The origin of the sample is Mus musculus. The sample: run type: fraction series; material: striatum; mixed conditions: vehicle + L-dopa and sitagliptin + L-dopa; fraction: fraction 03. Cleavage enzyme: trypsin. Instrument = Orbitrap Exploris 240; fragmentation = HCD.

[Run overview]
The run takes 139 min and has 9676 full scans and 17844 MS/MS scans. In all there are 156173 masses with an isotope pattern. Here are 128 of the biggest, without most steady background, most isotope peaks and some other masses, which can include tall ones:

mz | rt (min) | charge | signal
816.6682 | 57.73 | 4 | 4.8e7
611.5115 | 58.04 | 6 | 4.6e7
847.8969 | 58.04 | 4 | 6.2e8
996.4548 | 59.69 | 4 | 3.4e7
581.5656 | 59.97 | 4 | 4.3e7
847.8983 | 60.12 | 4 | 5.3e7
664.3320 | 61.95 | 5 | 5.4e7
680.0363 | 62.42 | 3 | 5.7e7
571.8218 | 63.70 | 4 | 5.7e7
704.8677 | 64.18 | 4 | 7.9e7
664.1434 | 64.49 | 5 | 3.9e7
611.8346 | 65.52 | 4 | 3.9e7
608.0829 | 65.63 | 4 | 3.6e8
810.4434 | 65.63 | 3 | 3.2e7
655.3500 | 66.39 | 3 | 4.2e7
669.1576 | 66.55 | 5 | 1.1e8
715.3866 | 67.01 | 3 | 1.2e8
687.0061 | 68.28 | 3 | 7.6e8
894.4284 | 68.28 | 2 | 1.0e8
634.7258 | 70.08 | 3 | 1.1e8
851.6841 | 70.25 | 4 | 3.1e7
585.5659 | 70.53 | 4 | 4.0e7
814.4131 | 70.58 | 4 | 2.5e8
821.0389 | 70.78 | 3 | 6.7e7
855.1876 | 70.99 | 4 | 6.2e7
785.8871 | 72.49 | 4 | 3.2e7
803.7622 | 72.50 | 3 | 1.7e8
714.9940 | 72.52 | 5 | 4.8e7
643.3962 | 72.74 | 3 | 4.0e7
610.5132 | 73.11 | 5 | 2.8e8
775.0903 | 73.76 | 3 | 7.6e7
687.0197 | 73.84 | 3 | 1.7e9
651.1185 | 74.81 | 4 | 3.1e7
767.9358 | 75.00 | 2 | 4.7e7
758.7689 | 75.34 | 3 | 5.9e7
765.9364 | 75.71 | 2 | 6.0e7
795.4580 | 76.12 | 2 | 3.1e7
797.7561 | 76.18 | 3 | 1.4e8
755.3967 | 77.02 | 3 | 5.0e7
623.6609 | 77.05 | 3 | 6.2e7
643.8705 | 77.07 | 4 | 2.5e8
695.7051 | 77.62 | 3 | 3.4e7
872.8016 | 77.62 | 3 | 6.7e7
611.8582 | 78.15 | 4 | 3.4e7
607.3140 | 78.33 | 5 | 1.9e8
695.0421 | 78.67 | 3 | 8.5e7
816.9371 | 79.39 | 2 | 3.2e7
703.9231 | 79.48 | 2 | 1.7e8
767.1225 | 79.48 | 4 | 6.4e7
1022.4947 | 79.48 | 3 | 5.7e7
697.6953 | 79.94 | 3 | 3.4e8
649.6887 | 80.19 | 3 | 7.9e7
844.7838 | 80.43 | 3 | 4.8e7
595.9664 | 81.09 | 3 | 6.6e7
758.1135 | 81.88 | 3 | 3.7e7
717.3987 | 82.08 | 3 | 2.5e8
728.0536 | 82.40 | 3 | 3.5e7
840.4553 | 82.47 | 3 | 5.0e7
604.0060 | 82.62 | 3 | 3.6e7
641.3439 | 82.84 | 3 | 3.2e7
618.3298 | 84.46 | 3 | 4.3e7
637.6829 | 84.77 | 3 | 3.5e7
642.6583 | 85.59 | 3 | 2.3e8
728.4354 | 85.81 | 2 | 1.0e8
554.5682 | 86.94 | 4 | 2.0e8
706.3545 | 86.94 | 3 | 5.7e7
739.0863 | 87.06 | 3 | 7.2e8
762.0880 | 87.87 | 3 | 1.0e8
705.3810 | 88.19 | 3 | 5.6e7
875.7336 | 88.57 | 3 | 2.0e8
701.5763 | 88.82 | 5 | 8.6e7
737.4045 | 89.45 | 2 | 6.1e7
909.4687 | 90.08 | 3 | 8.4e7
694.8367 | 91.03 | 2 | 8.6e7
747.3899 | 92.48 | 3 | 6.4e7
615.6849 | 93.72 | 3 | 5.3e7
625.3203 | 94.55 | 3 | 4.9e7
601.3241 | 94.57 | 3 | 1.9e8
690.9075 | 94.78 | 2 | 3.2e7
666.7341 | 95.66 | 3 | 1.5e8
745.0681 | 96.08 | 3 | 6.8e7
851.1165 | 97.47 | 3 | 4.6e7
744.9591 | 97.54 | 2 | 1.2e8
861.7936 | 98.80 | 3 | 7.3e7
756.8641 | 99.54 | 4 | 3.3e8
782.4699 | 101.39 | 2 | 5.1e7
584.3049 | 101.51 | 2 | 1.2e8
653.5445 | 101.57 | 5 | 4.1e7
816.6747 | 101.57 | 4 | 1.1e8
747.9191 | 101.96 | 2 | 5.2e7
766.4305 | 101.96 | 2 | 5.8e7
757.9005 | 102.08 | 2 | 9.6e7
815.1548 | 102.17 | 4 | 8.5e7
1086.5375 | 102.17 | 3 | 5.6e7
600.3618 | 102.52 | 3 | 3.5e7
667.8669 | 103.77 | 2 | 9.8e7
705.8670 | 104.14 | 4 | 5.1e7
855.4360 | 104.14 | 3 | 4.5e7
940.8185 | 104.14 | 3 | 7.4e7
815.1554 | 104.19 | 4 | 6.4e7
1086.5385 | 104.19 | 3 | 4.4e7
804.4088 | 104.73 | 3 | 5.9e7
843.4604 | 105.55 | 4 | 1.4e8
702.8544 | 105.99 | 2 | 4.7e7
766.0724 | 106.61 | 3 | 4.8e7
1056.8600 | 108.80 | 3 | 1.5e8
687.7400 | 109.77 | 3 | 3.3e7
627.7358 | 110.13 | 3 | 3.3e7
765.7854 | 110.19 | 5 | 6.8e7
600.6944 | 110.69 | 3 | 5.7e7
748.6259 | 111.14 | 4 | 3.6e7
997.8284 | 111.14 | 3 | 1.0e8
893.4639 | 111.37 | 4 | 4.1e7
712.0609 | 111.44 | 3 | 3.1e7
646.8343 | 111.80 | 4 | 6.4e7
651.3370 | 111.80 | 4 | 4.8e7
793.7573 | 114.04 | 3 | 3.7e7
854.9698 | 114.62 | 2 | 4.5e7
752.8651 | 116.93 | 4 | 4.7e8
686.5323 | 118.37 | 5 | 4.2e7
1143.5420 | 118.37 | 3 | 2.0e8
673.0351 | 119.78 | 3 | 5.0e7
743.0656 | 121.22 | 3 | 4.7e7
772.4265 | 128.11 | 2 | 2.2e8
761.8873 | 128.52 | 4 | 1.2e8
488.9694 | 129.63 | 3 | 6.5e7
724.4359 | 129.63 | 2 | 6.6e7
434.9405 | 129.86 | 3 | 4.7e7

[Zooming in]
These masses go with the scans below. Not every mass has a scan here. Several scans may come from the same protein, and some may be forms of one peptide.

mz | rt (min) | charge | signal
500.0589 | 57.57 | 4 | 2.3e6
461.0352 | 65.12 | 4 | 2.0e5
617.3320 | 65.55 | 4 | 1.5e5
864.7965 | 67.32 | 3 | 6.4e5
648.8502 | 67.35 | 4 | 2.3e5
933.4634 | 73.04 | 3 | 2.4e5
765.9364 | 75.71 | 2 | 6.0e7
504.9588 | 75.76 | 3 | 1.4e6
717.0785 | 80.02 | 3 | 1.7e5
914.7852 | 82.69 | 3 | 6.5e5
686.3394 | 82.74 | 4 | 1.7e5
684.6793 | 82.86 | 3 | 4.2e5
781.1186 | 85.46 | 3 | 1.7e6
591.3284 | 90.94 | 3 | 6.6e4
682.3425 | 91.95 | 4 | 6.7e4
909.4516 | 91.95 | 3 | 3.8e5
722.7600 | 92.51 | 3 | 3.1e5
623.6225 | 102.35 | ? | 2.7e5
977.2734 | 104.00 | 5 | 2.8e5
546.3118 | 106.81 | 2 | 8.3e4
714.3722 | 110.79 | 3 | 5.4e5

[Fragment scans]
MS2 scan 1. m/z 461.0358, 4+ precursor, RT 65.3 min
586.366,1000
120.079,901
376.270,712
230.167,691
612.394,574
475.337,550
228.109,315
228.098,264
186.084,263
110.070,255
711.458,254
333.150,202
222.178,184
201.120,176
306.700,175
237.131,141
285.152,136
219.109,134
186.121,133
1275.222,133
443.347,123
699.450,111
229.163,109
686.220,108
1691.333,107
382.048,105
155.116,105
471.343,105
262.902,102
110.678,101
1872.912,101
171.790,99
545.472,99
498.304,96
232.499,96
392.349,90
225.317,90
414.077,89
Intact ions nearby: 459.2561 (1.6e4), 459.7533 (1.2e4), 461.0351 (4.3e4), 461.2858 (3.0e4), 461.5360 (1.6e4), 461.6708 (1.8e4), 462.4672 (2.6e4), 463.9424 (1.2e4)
Sequence: K(tmt)LDLFANVVHVK(tmt)
Reliability: 75%
Next best: (tmt)-KLDLFANVVHVK(tmt) - 25%
The doubt is over which residue is modified.
Protein: Isocitrate dehydrogenase [NAD] subunit, mitochondrial (Idh3b, Q91VA7)
Annotated peaks (top candidate): b3 586.366 | imm. F 120.079 | y1 376.270 | cleaved tag 230.167 | y3 612.394 | y2 475.337 | AN internal 186.084 | imm. H 110.070 | y4 711.458 | FAN internal 333.150 | y3^2+ 306.700 | VH internal 237.131 | ANV internal 285.152 | FA internal 219.109 | a2 443.347 | b4 699.450 | b2 471.343 | y7^2+ 498.304

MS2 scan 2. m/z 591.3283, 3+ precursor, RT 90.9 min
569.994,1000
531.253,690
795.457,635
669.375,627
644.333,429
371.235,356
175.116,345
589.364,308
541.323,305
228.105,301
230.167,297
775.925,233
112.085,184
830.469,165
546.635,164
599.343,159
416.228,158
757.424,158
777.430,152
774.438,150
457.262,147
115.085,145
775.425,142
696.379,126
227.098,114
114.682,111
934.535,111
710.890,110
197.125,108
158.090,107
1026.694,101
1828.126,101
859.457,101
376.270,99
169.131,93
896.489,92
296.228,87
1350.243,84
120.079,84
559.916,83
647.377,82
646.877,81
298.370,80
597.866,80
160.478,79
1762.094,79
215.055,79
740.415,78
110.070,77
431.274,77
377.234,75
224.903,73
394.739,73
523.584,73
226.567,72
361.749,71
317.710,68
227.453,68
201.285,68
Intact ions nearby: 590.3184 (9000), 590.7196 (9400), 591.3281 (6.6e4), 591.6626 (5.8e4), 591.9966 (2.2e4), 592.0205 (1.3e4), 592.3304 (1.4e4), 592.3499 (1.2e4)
Sequence: (tmt)-ADDLLRPVLDM(ox)LR
Reliability: 99%
Protein: A-kinase anchoring protein 17A (Akap17a, A0AAA9WW07)
Annotated peaks: precursor-64^3+ 569.994 | b3 531.253 | y7-64 795.457 | b10^2+ 669.375 | b4 644.333 | y3-64 371.235 | y1 175.116 | cleaved tag 230.167 | imm. R-17 112.085 | y5-64 599.343 | b2 416.228 | b5 757.424 | b6^2+ 457.262 | y1-17 158.090 | y7 859.457 | b6-17 896.489

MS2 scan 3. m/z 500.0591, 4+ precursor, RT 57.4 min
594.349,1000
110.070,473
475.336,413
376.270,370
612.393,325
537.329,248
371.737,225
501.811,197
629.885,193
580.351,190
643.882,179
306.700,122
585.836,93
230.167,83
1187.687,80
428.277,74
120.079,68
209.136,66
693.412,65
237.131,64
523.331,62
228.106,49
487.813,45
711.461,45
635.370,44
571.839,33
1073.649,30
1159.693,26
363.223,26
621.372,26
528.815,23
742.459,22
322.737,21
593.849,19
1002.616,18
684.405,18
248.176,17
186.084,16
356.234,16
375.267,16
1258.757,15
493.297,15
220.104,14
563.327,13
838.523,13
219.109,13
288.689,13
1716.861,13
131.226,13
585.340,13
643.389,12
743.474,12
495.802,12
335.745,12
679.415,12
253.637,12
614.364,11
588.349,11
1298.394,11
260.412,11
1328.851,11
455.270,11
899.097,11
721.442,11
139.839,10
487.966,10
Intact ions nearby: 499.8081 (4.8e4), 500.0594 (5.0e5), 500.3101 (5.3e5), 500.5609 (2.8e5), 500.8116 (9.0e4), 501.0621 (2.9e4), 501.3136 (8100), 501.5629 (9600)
Sequence: RK(tmt)LDLFANVVHVK(tmt)
Reliability: 99%
Protein: Isocitrate dehydrogenase [NAD] subunit, mitochondrial (Idh3b, Q91VA7)
Annotated peaks: b8^2+ 594.349 | imm. H 110.070 | y2 475.336 | y1 376.270 | y3 612.393 | b7^2+ 537.329 | b4^2+ 371.737 | b6^2+ 501.811 | b9^2+ 643.882 | y3^2+ 306.700 | b8-17^2+ 585.836 | cleaved tag 230.167 | b8 1187.687 | b5^2+ 428.277 | imm. F 120.079 | VH-28 internal 209.136 | b10^2+ 693.412 | VH internal 237.131 | y4 711.461 | b9-17^2+ 635.370 | y8^2+ 571.839 | b7 1073.649 | a8 1159.693 | b4-17^2+ 363.223 | b7-17^2+ 528.815 | b4 742.459 | b6 1002.616 | b10-18^2+ 684.405 | AN internal 186.084 | y4^2+ 356.234 | b6-17^2+ 493.297 | y8-17^2+ 563.327 | b5-17 838.523 | FA internal 219.109 | b8-18^2+ 585.340 | precursor-17^4+ 495.802

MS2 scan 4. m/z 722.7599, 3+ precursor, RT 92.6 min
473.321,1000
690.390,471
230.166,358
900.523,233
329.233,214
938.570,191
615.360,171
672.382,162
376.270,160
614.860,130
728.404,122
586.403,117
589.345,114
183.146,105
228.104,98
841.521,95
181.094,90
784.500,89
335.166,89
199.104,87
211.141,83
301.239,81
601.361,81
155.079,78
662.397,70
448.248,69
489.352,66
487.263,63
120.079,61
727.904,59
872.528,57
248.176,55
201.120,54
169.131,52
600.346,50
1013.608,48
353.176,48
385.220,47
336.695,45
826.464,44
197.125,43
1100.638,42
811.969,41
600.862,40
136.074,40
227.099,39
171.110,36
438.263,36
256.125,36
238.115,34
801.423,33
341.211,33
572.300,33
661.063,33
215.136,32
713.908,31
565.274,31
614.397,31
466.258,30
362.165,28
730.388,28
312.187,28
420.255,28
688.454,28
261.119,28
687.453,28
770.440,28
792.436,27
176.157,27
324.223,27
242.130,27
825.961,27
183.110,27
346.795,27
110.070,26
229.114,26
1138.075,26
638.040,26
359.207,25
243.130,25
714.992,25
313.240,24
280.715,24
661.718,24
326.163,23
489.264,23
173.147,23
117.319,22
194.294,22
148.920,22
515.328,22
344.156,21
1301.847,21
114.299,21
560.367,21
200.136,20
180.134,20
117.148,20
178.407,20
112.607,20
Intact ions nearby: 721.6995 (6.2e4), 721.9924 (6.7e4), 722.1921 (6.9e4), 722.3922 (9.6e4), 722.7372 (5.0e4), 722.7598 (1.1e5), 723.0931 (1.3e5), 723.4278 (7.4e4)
Sequence: (tmt)-VPYTPLLSQPGPTLPK(tmt)
Reliability: 99%
Protein: Netrin receptor DCC (Dcc, P70211)
Annotated peaks: y2 473.321 | b4 690.390 | cleaved tag 230.166 | b6 900.523 | b1 329.233 | y7 938.570 | b4-18 672.382 | y1 376.270 | y3 586.403 | b3 589.345 | PL-28 internal 183.146 | y6 841.521 | TP-18 internal 181.094 | y5 784.500 | TP internal 199.104 | PL internal 211.141 | a1 301.239 | PG internal 155.079 | a4 662.397 | a6 872.528 | LS internal 201.120 | b7 1013.608 | PGPT internal 353.176 | TL-18 internal 197.125 | b8 1100.638 | imm. Y 136.074 | TP-28 internal 171.110 | GPT internal 256.125 | GPT-18 internal 238.115 | PYTPL internal 572.300 | TL internal 215.136 | PGPTL internal 466.258 | PYT internal 362.165 | TPL internal 312.187 | PY internal 261.119 | y4 687.453 | PLL internal 324.223 | LS-18 internal 183.110 | PYT-18 internal 344.156

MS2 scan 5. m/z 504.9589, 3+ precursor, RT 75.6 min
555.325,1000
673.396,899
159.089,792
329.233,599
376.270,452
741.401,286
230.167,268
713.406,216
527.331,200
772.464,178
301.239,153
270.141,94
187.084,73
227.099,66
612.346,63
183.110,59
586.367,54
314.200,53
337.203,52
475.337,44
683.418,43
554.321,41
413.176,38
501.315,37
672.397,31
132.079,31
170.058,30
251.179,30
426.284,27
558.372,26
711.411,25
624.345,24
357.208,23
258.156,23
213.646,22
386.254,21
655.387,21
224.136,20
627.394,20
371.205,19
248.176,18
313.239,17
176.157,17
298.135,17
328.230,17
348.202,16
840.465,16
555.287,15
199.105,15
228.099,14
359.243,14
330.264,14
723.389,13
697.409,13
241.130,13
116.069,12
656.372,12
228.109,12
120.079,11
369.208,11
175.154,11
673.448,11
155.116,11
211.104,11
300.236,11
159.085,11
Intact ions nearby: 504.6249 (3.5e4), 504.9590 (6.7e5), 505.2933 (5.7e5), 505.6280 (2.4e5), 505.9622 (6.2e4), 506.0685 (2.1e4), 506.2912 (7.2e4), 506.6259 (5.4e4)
Sequence: (tmt)-VPEWVDT(-h2o)VK(tmt)
Reliability: 75%
Next best: (tmt)-VPEWVD(-h2o)TVK(tmt) - 15%
The doubt is over which residue is modified.
Protein: Small ribosomal subunit protein eS19 (Rps19, Q9CZX8)
Annotated peaks (top candidate): b3 555.325 | y4 673.396 | imm. W 159.089 | b1 329.233 | y1 376.270 | b4 741.401 | cleaved tag 230.167 | a4 713.406 | a3 527.331 | y5 772.464 | a1 301.239 | PE internal 227.099 | T(-h2o)V internal 183.110 | y4^2+ 337.203 | y2 475.337 | PEW internal 413.176 | b2 426.284 | y3 558.372 | y4-18 655.387 | VDT(-h2o) internal 298.135 | b5 840.465 | PE-28 internal 199.105 | y1-17 359.243 | b4-18 723.389 | y4-17 656.372 | T(-h2o)V-28 internal 155.116

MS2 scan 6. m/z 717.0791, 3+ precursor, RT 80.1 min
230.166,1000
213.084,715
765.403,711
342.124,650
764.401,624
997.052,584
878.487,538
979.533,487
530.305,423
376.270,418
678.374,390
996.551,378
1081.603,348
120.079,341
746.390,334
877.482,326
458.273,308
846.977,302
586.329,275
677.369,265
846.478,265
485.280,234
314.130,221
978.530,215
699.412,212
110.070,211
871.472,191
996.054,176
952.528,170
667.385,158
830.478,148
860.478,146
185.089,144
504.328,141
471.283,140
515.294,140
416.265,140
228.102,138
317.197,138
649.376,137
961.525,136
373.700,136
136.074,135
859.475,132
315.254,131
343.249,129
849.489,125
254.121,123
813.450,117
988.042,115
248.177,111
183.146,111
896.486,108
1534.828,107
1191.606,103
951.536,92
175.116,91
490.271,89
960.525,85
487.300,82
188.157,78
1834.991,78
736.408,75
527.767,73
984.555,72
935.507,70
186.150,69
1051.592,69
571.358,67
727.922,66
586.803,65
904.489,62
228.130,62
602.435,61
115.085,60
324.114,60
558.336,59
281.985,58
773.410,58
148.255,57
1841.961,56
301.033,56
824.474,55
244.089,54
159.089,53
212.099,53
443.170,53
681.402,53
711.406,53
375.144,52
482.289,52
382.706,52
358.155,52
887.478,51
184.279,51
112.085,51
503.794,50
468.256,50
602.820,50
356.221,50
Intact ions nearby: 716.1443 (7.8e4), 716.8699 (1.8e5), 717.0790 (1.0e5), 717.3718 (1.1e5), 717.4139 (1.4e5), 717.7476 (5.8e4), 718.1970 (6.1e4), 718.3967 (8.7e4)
Sequence: (tmt)-LDGALNRVPIGFYQK(tmt)
Reliability: 99%
Protein: Phosphorylase b kinase regulatory subunit alpha, skeletal muscle isoform (Phka1, P18826)
Annotated peaks: cleaved tag 230.166 | y1 376.270 | y7 1081.603 | imm. F 120.079 | b2 458.273 | y13^2+ iso1 846.977 | b4 586.329 | y13^2+ 846.478 | b7^2+ 485.280 | b5 699.412 | y5 871.472 | b7-17 952.528 | y3 667.385 | y2 504.328 | b3 515.294 | y3-18 649.376 | imm. Y 136.074 | a1 315.254 | b1 343.249 | b6 813.450 | b7-18 951.536 | a3 487.300 | y6 984.555 | b8-17 1051.592 | a4 558.336 | DGA internal 244.089 | b5-18 681.402 | precursor-17^3+ 711.406 | b14^2+ 887.478 | imm. R-17 112.085

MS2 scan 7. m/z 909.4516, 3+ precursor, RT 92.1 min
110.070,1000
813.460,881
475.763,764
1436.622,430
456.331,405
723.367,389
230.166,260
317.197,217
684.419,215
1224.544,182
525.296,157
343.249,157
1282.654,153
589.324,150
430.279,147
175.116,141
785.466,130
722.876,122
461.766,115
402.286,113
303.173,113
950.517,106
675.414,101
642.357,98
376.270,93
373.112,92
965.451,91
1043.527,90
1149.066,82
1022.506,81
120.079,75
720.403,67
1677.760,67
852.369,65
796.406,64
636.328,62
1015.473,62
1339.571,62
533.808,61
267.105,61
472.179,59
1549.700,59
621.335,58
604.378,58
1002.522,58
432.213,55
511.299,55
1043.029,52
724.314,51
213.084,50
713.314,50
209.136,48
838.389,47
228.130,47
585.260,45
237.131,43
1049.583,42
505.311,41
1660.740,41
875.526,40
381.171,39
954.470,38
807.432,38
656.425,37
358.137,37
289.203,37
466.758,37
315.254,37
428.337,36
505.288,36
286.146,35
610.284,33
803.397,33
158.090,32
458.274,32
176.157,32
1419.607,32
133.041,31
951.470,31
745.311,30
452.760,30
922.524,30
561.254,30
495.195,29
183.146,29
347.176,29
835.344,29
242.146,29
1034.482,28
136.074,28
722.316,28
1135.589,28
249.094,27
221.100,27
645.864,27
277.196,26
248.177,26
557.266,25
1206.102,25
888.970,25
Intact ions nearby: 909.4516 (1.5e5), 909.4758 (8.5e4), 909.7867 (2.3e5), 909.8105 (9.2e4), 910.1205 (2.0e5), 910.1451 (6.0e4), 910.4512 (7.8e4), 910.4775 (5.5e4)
Sequence: (tmt)-LIPMEHVQLPDC(cam)VLQYEEQR
Reliability: 99%
Protein: Caytaxin (Atcay, Q8BHE3)
Annotated peaks: imm. H 110.070 | b5 813.460 | b6^2+ 475.763 | y11 1436.622 | b2 456.331 | cleaved tag 230.166 | b4 684.419 | y9 1224.544 | b7^2+ 525.296 | b1 343.249 | b8^2+ 589.324 | y1 175.116 | a5 785.466 | y2 303.173 | b6 950.517 | PDC(cam) internal 373.112 | y7 965.451 | y13 1677.760 | y6 852.369 | y10 1339.571 | EH internal 267.105 | PDC(cam)V internal 472.179 | y12 1549.700 | y3 432.213 | y5 724.314 | PD internal 213.084 | PDC(cam)VLQ internal 713.314 | HV-28 internal 209.136 | VQ internal 228.130 | PDC(cam)VL internal 585.260 | HV internal 237.131 | b7 1049.583 | y13-17 1660.740 | a4 656.425 | PME internal 358.137 | b6-18^2+ 466.758 | a1 315.254 | a2 428.337 | y2-17 286.146 | y1-17 158.090 | y11-17 1419.607 | imm. C(cam) 133.041 | a6 922.524 | y4 561.254 | PMEH internal 495.195 | y6-17 835.344 | QL internal 242.146 | imm. Y 136.074 | PMEHVQ internal 722.316 | EH-18 internal 249.094 | b9^2+ 645.864
Likely interfering peptide: (tmt)-SIPDGSEK(tmt)GDFIALDLGGSSFR, charge 3, m/z 909.48; its peaks: b2 430.279 | y6 610.284 | b4 642.357 | y7 723.367 | y8 838.389 | y9 951.470 | y10 1022.506 | y11 1135.589 | y12 1282.654

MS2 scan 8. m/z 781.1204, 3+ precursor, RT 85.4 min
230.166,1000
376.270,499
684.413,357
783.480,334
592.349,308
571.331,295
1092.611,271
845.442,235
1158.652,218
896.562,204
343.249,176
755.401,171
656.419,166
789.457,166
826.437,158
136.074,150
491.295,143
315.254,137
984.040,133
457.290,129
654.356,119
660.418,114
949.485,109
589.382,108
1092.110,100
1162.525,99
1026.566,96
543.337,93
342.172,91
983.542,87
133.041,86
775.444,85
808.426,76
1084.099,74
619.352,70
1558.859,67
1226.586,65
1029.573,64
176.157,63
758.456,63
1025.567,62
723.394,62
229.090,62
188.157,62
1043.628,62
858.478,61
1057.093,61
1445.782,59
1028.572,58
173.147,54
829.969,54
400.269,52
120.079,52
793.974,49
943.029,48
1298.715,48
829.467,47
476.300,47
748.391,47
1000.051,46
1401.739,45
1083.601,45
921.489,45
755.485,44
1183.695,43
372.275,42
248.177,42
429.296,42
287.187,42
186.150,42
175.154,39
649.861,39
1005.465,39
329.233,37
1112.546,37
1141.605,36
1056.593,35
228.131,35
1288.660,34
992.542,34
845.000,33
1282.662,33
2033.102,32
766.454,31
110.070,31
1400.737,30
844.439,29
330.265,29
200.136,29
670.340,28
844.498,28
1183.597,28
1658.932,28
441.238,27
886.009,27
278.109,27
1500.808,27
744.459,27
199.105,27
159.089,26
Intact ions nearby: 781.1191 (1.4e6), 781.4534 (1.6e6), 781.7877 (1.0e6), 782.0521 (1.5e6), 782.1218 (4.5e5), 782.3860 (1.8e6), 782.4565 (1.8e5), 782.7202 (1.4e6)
Sequence: (tmt)-LNNLVLFDK(tmt)ATYDK(tmt)
Reliability: 99%
Protein: Small ribosomal subunit protein eS25 (Rps25, P62852)
Annotated peaks: cleaved tag 230.166 | y1 376.270 | b4 684.413 | b5 783.480 | y6^2+ 592.349 | b3 571.331 | b8 1158.652 | b6 896.562 | b1 343.249 | y4 755.401 | a4 656.419 | y5 826.437 | imm. Y 136.074 | y2 491.295 | a1 315.254 | b13^2+ iso1 984.040 | b2 457.290 | y3 654.356 | a3 543.337 | NNL internal 342.172 | b13^2+ 983.542 | precursor-17^3+ 775.444 | y5-18 808.426 | y9 1558.859 | b9^2+ 758.456 | y8^2+ 723.394 | NN internal 229.090 | b7 1043.628 | y8 1445.782 | y10^2+ iso1 829.969 | imm. F 120.079 | b10^2+ 793.974 | y12^2+ 943.029 | y7 1298.715 | y10^2+ 829.467 | y13^2+ 1000.051 | a5 755.485 | y6 1183.695 | a2 429.296 | y7^2+ 649.861 | NL internal 228.131 | b11^2+ iso1 845.000 | b5-17 766.454 | NL-28 internal 200.136 | b11^2+ 844.498 | NNLV internal 441.238 | y11^2+ 886.009
Likely interfering peptide: (tmt)-VFLAEC(cam)YNLC(cam)PEQDK(tmt), charge 3, m/z 782.05; its peaks: b2 476.300 | b3 589.382 | y3 619.352 | b4 660.418 | y4 748.391 | b5 789.457 | y5 845.442 | b6 949.485 | y6 1005.465 | b7 1112.546 | b8 1226.586

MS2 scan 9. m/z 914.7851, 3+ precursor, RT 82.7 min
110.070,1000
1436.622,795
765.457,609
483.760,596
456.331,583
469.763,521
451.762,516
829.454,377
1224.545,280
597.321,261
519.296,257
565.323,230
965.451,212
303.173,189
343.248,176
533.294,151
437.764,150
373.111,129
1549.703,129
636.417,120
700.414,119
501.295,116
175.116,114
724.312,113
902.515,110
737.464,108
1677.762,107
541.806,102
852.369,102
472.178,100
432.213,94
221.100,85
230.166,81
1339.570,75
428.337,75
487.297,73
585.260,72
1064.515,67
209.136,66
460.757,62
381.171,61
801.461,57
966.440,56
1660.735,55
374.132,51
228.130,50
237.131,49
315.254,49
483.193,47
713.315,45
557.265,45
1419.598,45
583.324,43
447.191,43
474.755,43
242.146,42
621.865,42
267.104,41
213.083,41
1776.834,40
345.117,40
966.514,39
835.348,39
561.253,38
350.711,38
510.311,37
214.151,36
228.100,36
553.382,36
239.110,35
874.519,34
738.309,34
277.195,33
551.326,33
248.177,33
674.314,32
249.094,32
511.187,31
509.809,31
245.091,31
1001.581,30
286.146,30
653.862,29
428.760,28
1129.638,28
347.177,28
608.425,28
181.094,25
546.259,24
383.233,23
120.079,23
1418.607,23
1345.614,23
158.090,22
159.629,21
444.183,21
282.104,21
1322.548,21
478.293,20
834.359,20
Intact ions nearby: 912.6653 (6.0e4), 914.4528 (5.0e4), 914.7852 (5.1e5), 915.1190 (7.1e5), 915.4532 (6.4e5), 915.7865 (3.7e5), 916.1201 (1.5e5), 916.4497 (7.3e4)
Relative to scan 7, the neutral mass is about 16.00 Da heavier. Recurring here: scan 7's y5, y6, y7, y9, y10, y11, y12 and y13. Shifted by that mass, divided by the ion's charge: scan 7's b4 to 700.414, b5 to 829.454, b6 to 966.514, b6^2+ to 483.760, b7^2+ to 533.294.
Sequence: (tmt)-LIPM(ox)EHVQLPDC(cam)VLQYEEQR
Reliability: 99%
Protein: Caytaxin (Atcay, Q8BHE3)
Annotated peaks: imm. H 110.070 | y11 1436.622 | b5-64 765.457 | b6^2+ 483.760 | b2 456.331 | b5 829.454 | y9 1224.545 | b8^2+ 597.321 | y7 965.451 | y2 303.173 | b1 343.248 | b7^2+ 533.294 | PDC(cam) internal 373.111 | y12 1549.703 | b4-64 636.417 | b4 700.414 | y1 175.116 | y5 724.312 | b6-64 902.515 | y13 1677.762 | y6 852.369 | PDC(cam)V internal 472.178 | y3 432.213 | cleaved tag 230.166 | y10 1339.570 | a2 428.337 | PDC(cam)VL internal 585.260 | y8 1064.515 | HV-28 internal 209.136 | a5 801.461 | y13-17 1660.735 | PM(ox)E internal 374.132 | VQ internal 228.130 | HV internal 237.131 | a1 315.254 | PDC(cam)VLQ internal 713.315 | y11-17 1419.598 | b6-18^2+ 474.755 | QL internal 242.146 | EH internal 267.104 | PD internal 213.083 | y14 1776.834 | b6 966.514 | y6-17 835.348 | y4 561.253 | QL-28 internal 214.151 | b3 553.382 | EH-28 internal 239.110 | PM(ox)EHVQ internal 738.309 | EH-18 internal 249.094 | PM(ox)EH internal 511.187 | PM(ox) internal 245.091 | b7-64 1001.581 | y2-17 286.146 | b9^2+ 653.862 | b8-64 1129.638 | y11-18 1418.607 | y1-17 158.090 | y10-17 1322.548 | y6-18 834.359

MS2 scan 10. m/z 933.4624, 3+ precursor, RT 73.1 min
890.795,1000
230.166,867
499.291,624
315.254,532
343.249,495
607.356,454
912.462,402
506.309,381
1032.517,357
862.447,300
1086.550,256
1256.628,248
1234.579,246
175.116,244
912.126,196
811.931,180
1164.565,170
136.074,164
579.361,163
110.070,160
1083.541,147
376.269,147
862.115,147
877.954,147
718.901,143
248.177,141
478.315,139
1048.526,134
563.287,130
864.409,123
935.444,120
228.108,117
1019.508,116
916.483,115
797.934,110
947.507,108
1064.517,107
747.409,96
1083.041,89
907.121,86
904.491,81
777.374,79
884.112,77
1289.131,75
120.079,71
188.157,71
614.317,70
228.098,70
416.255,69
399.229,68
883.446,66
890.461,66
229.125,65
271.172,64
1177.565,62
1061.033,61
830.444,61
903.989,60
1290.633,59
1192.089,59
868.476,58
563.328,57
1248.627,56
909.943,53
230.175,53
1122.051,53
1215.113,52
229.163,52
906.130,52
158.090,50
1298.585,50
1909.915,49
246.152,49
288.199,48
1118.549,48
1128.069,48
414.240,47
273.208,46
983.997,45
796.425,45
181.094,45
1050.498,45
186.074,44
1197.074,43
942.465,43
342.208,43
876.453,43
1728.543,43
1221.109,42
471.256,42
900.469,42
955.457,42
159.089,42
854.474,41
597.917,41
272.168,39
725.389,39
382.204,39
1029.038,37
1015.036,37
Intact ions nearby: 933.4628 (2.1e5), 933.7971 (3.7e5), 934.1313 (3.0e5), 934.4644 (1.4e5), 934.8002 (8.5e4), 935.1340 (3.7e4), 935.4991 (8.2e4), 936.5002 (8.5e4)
Sequence: (tmt)-IYTPM(ox)EYK(tmt)GELASYDM(ox)QLR
Reliability: 99%
Protein: Isocitrate dehydrogenase [NAD] subunit, mitochondrial (Idh3b, Q91VA7)
Annotated peaks: cleaved tag 230.166 | y4-64 499.291 | a1 315.254 | b1 343.249 | b3 607.356 | precursor-64^3+ iso1 912.462 | b2 506.309 | y11-64 1234.579 | y1 175.116 | precursor-64^3+ 912.126 | imm. Y 136.074 | a3 579.361 | a2 478.315 | y9-64 1048.526 | y4 563.287 | y7-64 864.409 | y8-64 935.444 | b6-64 916.483 | y6-64 777.374 | y5-64 614.317 | y3 416.255 | y3-17 399.229 | y2-17 271.172 | y10-64 1177.565 | b14^2+ 1061.033 | y1-17 158.090 | y11 1298.585 | y2 288.199 | b15^2+ 1118.549 | b11^2+ 900.469

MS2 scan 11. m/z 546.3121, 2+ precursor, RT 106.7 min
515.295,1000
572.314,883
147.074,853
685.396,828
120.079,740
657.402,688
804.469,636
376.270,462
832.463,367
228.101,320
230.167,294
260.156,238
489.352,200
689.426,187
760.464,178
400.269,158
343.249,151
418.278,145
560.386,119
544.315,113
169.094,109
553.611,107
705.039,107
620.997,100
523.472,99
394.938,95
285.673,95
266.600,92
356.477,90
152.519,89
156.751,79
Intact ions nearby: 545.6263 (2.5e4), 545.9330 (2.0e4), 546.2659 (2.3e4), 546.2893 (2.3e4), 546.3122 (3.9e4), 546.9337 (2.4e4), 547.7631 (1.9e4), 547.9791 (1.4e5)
Sequence: (tmt)-LGDGLFLQ
Reliability: 99%
Protein: Isocitrate dehydrogenase [NAD] subunit, mitochondrial (Idh3b, Q91VA7) (or a close relative)
Annotated peaks: b3 515.295 | b4 572.314 | y1 147.074 | b5 685.396 | imm. F 120.079 | a5 657.402 | a6 804.469 | b6 832.463 | cleaved tag 230.167 | y2 260.156 | b2 400.269 | b1 343.249

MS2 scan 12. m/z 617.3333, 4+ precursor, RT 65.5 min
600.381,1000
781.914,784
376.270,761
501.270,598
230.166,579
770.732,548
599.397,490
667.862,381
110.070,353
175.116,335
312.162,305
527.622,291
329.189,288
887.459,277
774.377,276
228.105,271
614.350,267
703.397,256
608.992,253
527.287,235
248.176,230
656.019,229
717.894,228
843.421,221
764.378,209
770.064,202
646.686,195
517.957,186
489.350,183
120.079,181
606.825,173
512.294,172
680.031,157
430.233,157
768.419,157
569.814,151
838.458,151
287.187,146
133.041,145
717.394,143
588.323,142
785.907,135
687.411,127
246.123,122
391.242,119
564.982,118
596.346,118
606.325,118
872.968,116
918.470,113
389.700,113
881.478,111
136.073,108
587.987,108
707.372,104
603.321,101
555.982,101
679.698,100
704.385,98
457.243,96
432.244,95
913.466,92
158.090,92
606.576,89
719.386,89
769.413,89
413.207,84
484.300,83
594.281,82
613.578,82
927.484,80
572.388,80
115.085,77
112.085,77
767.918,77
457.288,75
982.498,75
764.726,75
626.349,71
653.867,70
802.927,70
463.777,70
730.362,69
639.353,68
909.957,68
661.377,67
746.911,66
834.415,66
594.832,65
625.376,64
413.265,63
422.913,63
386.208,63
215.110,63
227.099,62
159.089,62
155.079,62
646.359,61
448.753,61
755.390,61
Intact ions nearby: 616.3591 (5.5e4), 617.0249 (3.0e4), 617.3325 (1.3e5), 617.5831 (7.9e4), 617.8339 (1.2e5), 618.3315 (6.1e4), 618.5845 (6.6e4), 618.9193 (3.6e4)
Sequence: (tmt)-GPQIRDLERGVEIC(cam)IATPGR
Reliability: 99%
Protein: Probable ATP-dependent RNA helicase DDX5 (Ddx5, Q61656) (or a close relative)
Annotated peaks: b12-17^2+ 781.914 | y5 501.270 | cleaved tag 230.166 | b10-17^2+ 667.862 | y1 175.116 | y3-17 312.162 | b12^3+ iso1 527.622 | y3 329.189 | y8 887.459 | y7 774.377 | y6 614.350 | b12^3+ 527.287 | b15^3+ 656.019 | b11-17^2+ iso1 717.894 | y15^2+ 843.421 | b3 512.294 | b16^3+ iso1 680.031 | y4 430.233 | b8^2+ 569.814 | b13-17^2+ 838.458 | b1 287.187 | imm. C(cam) 133.041 | b11-17^2+ 717.394 | y14^2+ 785.907 | b5^2+ 391.242 | b13^3+ 564.982 | y6-18 596.346 | b14-17^2+ 918.470 | b16^3+ 679.698 | b9^3+ 432.244 | y1-17 158.090 | y4-17 413.207 | a3 484.300 | imm. R-17 112.085 | b9-17^2+ 639.353 | y15-18^2+ 834.415 | b4 625.376 | y2-17 215.110 | b6^2+ 448.753

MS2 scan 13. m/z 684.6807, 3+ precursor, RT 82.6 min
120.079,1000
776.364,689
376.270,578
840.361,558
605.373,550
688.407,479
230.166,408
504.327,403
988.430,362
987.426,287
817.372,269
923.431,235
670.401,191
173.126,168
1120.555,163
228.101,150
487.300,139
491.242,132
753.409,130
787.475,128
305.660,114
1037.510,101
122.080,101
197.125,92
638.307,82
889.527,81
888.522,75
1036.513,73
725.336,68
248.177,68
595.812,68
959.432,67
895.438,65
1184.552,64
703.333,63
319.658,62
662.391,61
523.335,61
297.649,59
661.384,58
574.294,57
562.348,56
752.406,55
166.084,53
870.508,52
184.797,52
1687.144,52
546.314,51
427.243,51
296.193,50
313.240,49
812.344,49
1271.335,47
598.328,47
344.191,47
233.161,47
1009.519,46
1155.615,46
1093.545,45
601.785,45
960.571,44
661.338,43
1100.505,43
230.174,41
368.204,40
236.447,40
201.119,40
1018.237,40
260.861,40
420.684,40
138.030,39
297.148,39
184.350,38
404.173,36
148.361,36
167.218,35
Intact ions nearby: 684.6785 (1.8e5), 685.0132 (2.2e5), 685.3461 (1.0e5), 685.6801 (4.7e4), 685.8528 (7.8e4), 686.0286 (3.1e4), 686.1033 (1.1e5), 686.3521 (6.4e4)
Sequence: (tmt)-M(ox)NFSDFLTVM(ox)TQK(tmt)
Reliability: 99%
Protein: Centrin-2 (Cetn2, Q9R1K9)
Annotated peaks: imm. F 120.079 | b5-64 776.364 | y1 376.270 | b5 840.361 | y3 605.373 | y4-64 688.407 | cleaved tag 230.166 | y2 504.327 | b6 987.426 | b6-64 923.431 | y2-17 487.300 | b2 491.242 | y5-64 787.475 | b3 638.307 | y6-64 iso1 889.527 | y6-64 888.522 | b7-64 1036.513 | b4 725.336 | a6 959.432 | y4 752.406 | b2-64 427.243 | y8-17^2+ 598.328 | b4-64 661.338 | b7 1100.505

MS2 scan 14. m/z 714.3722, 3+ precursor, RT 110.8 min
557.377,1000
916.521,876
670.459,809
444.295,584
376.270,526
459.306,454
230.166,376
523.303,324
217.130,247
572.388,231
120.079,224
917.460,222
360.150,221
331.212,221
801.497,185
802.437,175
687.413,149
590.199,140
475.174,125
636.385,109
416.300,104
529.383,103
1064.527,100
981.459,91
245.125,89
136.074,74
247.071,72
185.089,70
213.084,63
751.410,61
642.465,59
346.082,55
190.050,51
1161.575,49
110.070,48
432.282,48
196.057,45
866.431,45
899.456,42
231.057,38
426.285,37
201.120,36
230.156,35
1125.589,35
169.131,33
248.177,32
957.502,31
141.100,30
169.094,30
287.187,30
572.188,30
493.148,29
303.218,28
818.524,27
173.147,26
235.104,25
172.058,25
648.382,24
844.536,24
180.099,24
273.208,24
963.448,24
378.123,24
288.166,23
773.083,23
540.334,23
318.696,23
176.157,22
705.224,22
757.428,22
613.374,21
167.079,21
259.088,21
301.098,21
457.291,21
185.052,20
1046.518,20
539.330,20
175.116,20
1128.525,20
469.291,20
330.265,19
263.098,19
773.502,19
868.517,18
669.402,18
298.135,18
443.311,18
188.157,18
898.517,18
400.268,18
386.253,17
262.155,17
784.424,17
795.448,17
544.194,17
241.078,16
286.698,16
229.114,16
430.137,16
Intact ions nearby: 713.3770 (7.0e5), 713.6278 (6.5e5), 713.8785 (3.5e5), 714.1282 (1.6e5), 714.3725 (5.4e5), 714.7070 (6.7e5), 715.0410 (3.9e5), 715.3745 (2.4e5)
Sequence: (tmt)-TIILMDPFDDDLM(ox)K(tmt)
Reliability: 99%
Protein: Long-chain-fatty-acid--CoA ligase 5 (Acsl5, Q8JZR0)
Annotated peaks: b3 557.377 | b6 916.521 | b4 670.459 | b2 444.295 | y1 376.270 | y2-64 459.306 | cleaved tag 230.166 | y2 523.303 | PF-28 internal 217.130 | y3-64 572.388 | imm. F 120.079 | y6-64 917.460 | LMD internal 360.150 | b1 331.212 | b5 801.497 | y5-64 802.437 | y4-64 687.413 | PFDDD internal 590.199 | DPFD internal 475.174 | y3 636.385 | a2 416.300 | a3 529.383 | y7-64 1064.527 | y6 981.459 | PF internal 245.125 | MD internal 247.071 | DP-28 internal 185.089 | DP internal 213.084 | y4 751.410 | a4 642.465 | DDD internal 346.082 | y8-64 1161.575 | y5 866.431 | DD internal 231.057 | b2-18 426.285 | DL-28 internal 201.120 | y2-64^2+ 230.156 | FDDD internal 493.148 | a1 303.218 | FD-28 internal 235.104 | y6-18 963.448 | FDD internal 378.123 | y3^2+ 318.696 | y7 1128.525 | FD internal 263.098 | a5 773.502 | b6-18 898.517 | y2^2+ 262.155 | y3-64^2+ 286.698 | DL internal 229.114

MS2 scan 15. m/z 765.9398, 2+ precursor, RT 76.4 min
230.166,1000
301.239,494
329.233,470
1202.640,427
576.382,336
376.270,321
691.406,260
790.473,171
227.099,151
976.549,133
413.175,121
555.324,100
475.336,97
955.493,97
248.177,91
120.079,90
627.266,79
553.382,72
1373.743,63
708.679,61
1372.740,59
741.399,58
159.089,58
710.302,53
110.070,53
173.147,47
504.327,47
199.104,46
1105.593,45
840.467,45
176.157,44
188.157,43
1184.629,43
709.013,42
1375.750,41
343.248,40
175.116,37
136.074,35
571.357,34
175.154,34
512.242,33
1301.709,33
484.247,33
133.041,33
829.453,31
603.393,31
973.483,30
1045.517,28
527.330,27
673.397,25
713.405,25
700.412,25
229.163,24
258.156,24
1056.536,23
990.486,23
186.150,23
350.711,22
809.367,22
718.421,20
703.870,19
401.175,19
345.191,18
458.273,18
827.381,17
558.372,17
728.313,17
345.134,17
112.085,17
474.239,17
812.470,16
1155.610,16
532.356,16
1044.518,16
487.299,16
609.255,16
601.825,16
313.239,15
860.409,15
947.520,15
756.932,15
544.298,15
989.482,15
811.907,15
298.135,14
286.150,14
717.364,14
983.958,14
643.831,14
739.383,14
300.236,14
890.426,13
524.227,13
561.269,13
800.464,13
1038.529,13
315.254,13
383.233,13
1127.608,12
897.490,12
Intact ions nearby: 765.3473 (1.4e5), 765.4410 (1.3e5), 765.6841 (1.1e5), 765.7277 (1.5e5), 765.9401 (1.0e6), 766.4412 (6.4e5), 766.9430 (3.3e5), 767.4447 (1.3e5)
Sequence: (tmt)-VPEWVDTVK(tmt)
Reliability: 99%
Protein: Small ribosomal subunit protein eS19 (Rps19, Q9CZX8)
Annotated peaks: cleaved tag 230.166 | a1 301.239 | b1 329.233 | y8 1202.640 | y3 576.382 | y1 376.270 | y4 691.406 | y5 790.473 | PE internal 227.099 | y6 976.549 | PEW internal 413.175 | b3 555.324 | y2 475.336 | b6 955.493 | PEWVD internal 627.266 | b4 741.399 | imm. W 159.089 | PE-28 internal 199.104 | y7 1105.593 | b5 840.467 | y8-18 1184.629 | PEWV internal 512.242 | a3 527.330 | y4-18 673.397 | a4 713.405 | WV-28 internal 258.156 | b7 1056.536 | WVD internal 401.175 | y3-18 558.372 | PEWVDT internal 728.313 | a5 812.470 | b8 1155.610 | y8^2+ 601.825 | precursor-18^2+ 756.932 | y7-18^2+ 544.298 | WV internal 286.150 | b7-18 1038.529 | a8 1127.608

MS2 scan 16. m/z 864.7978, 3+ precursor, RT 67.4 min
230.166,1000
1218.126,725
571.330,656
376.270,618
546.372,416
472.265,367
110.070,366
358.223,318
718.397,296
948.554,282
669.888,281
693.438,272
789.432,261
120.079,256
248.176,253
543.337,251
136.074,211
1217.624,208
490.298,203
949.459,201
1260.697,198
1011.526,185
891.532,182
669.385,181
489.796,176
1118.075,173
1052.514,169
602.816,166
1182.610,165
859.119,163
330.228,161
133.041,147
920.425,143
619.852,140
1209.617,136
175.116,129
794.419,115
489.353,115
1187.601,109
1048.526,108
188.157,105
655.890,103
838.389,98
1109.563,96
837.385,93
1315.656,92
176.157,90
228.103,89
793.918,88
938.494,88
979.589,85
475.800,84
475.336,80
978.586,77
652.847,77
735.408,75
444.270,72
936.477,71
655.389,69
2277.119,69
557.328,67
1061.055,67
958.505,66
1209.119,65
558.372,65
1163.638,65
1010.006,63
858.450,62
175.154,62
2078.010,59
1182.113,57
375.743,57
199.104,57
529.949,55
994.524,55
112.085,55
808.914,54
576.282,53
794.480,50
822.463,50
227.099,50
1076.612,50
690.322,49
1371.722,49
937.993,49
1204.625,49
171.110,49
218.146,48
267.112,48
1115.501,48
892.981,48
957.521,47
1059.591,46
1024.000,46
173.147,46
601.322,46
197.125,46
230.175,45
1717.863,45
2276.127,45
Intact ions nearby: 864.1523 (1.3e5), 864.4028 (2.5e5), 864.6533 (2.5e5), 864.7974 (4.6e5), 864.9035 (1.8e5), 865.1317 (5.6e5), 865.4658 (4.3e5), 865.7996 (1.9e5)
Sequence: (tmt)-QNVFAC(cam)VRQPSQGPTFGIK(tmt)
Reliability: 99%
Protein: C-1-tetrahydrofolate synthase, cytoplasmic (Mthfd1, Q922D8)
Annotated peaks: cleaved tag 230.166 | b3 571.330 | y1 376.270 | y3 546.372 | b2 472.265 | b1 358.223 | b4 718.397 | y7 948.554 | y4 693.438 | b5 789.432 | imm. F 120.079 | a3 543.337 | b6 949.459 | y10 1260.697 | y16^2+ 1011.526 | y6 891.532 | y18^2+ 1118.075 | b17^2+ 1052.514 | b8^2+ 602.816 | precursor-17^3+ 859.119 | a1 330.228 | imm. C(cam) 133.041 | y2 489.353 | b8-17 1187.601 | b7 1048.526 | y18-17^2+ 1109.563 | b9-17 1315.656 | y15^2+ iso1 938.494 | a2 444.270 | y17^2+ 1061.055 | y9 1163.638 | PT internal 199.104 | imm. R-17 112.085 | y5 794.480 | y13^2+ 822.463 | y8 1076.612 | y11-17 1371.722 | y15^2+ 937.993 | b8 1204.625 | GI internal 171.110 | y8-17 1059.591 | b16^2+ 1024.000

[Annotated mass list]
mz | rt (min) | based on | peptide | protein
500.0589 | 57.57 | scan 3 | RK(tmt)LDLFANVVHVK(tmt) | Idh3b
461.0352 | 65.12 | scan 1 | K(tmt)LDLFANVVHVK(tmt) (site uncertain) | Idh3b
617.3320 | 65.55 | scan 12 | (tmt)-GPQIRDLERGVEIC(cam)IATPGR | Ddx5 (or a close relative)
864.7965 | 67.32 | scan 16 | (tmt)-QNVFAC(cam)VRQPSQGPTFGIK(tmt) | Mthfd1
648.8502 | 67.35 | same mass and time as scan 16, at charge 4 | (tmt)-QNVFAC(cam)VRQPSQGPTFGIK(tmt) | Mthfd1
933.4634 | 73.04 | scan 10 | (tmt)-IYTPM(ox)EYK(tmt)GELASYDM(ox)QLR | Idh3b
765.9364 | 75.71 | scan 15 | (tmt)-VPEWVDTVK(tmt) | Rps19
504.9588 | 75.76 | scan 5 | (tmt)-VPEWVDT(-h2o)VK(tmt) (site uncertain) | Rps19
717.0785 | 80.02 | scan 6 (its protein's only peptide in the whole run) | (tmt)-LDGALNRVPIGFYQK(tmt) | Phka1 (rests on one peptide)
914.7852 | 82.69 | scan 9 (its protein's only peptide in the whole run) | (tmt)-LIPM(ox)EHVQLPDC(cam)VLQYEEQR | Atcay (rests on one peptide)
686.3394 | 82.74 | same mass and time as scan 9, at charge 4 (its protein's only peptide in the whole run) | (tmt)-LIPM(ox)EHVQLPDC(cam)VLQYEEQR | Atcay (rests on one peptide)
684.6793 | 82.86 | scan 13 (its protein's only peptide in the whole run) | (tmt)-M(ox)NFSDFLTVM(ox)TQK(tmt) | Cetn2 (rests on one peptide)
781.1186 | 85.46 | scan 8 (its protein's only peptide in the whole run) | (tmt)-LNNLVLFDK(tmt)ATYDK(tmt) | Rps25 (rests on one peptide)
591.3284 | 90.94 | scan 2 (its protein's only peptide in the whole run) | (tmt)-ADDLLRPVLDM(ox)LR | Akap17a (rests on one peptide)
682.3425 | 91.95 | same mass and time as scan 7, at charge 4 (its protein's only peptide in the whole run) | (tmt)-LIPMEHVQLPDC(cam)VLQYEEQR | Atcay (rests on one peptide)
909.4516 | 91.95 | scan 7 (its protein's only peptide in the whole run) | (tmt)-LIPMEHVQLPDC(cam)VLQYEEQR | Atcay (rests on one peptide)
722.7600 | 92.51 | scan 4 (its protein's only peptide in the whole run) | (tmt)-VPYTPLLSQPGPTLPK(tmt) | Dcc (rests on one peptide)
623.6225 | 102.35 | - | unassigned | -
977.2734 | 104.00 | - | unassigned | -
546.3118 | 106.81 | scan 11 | (tmt)-LGDGLFLQ | Idh3b (or a close relative)
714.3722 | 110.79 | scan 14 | (tmt)-TIILMDPFDDDLM(ox)K(tmt) | Acsl5

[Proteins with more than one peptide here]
- Scans 1, 3, 10 and 11: 4 peptides of Isocitrate dehydrogenase [NAD] subunit, mitochondrial (Idh3b, Q91VA7). These scans cover residues 114-145 and 223-230 of its 384 residues. 1 of the peptides could also come from a close relative.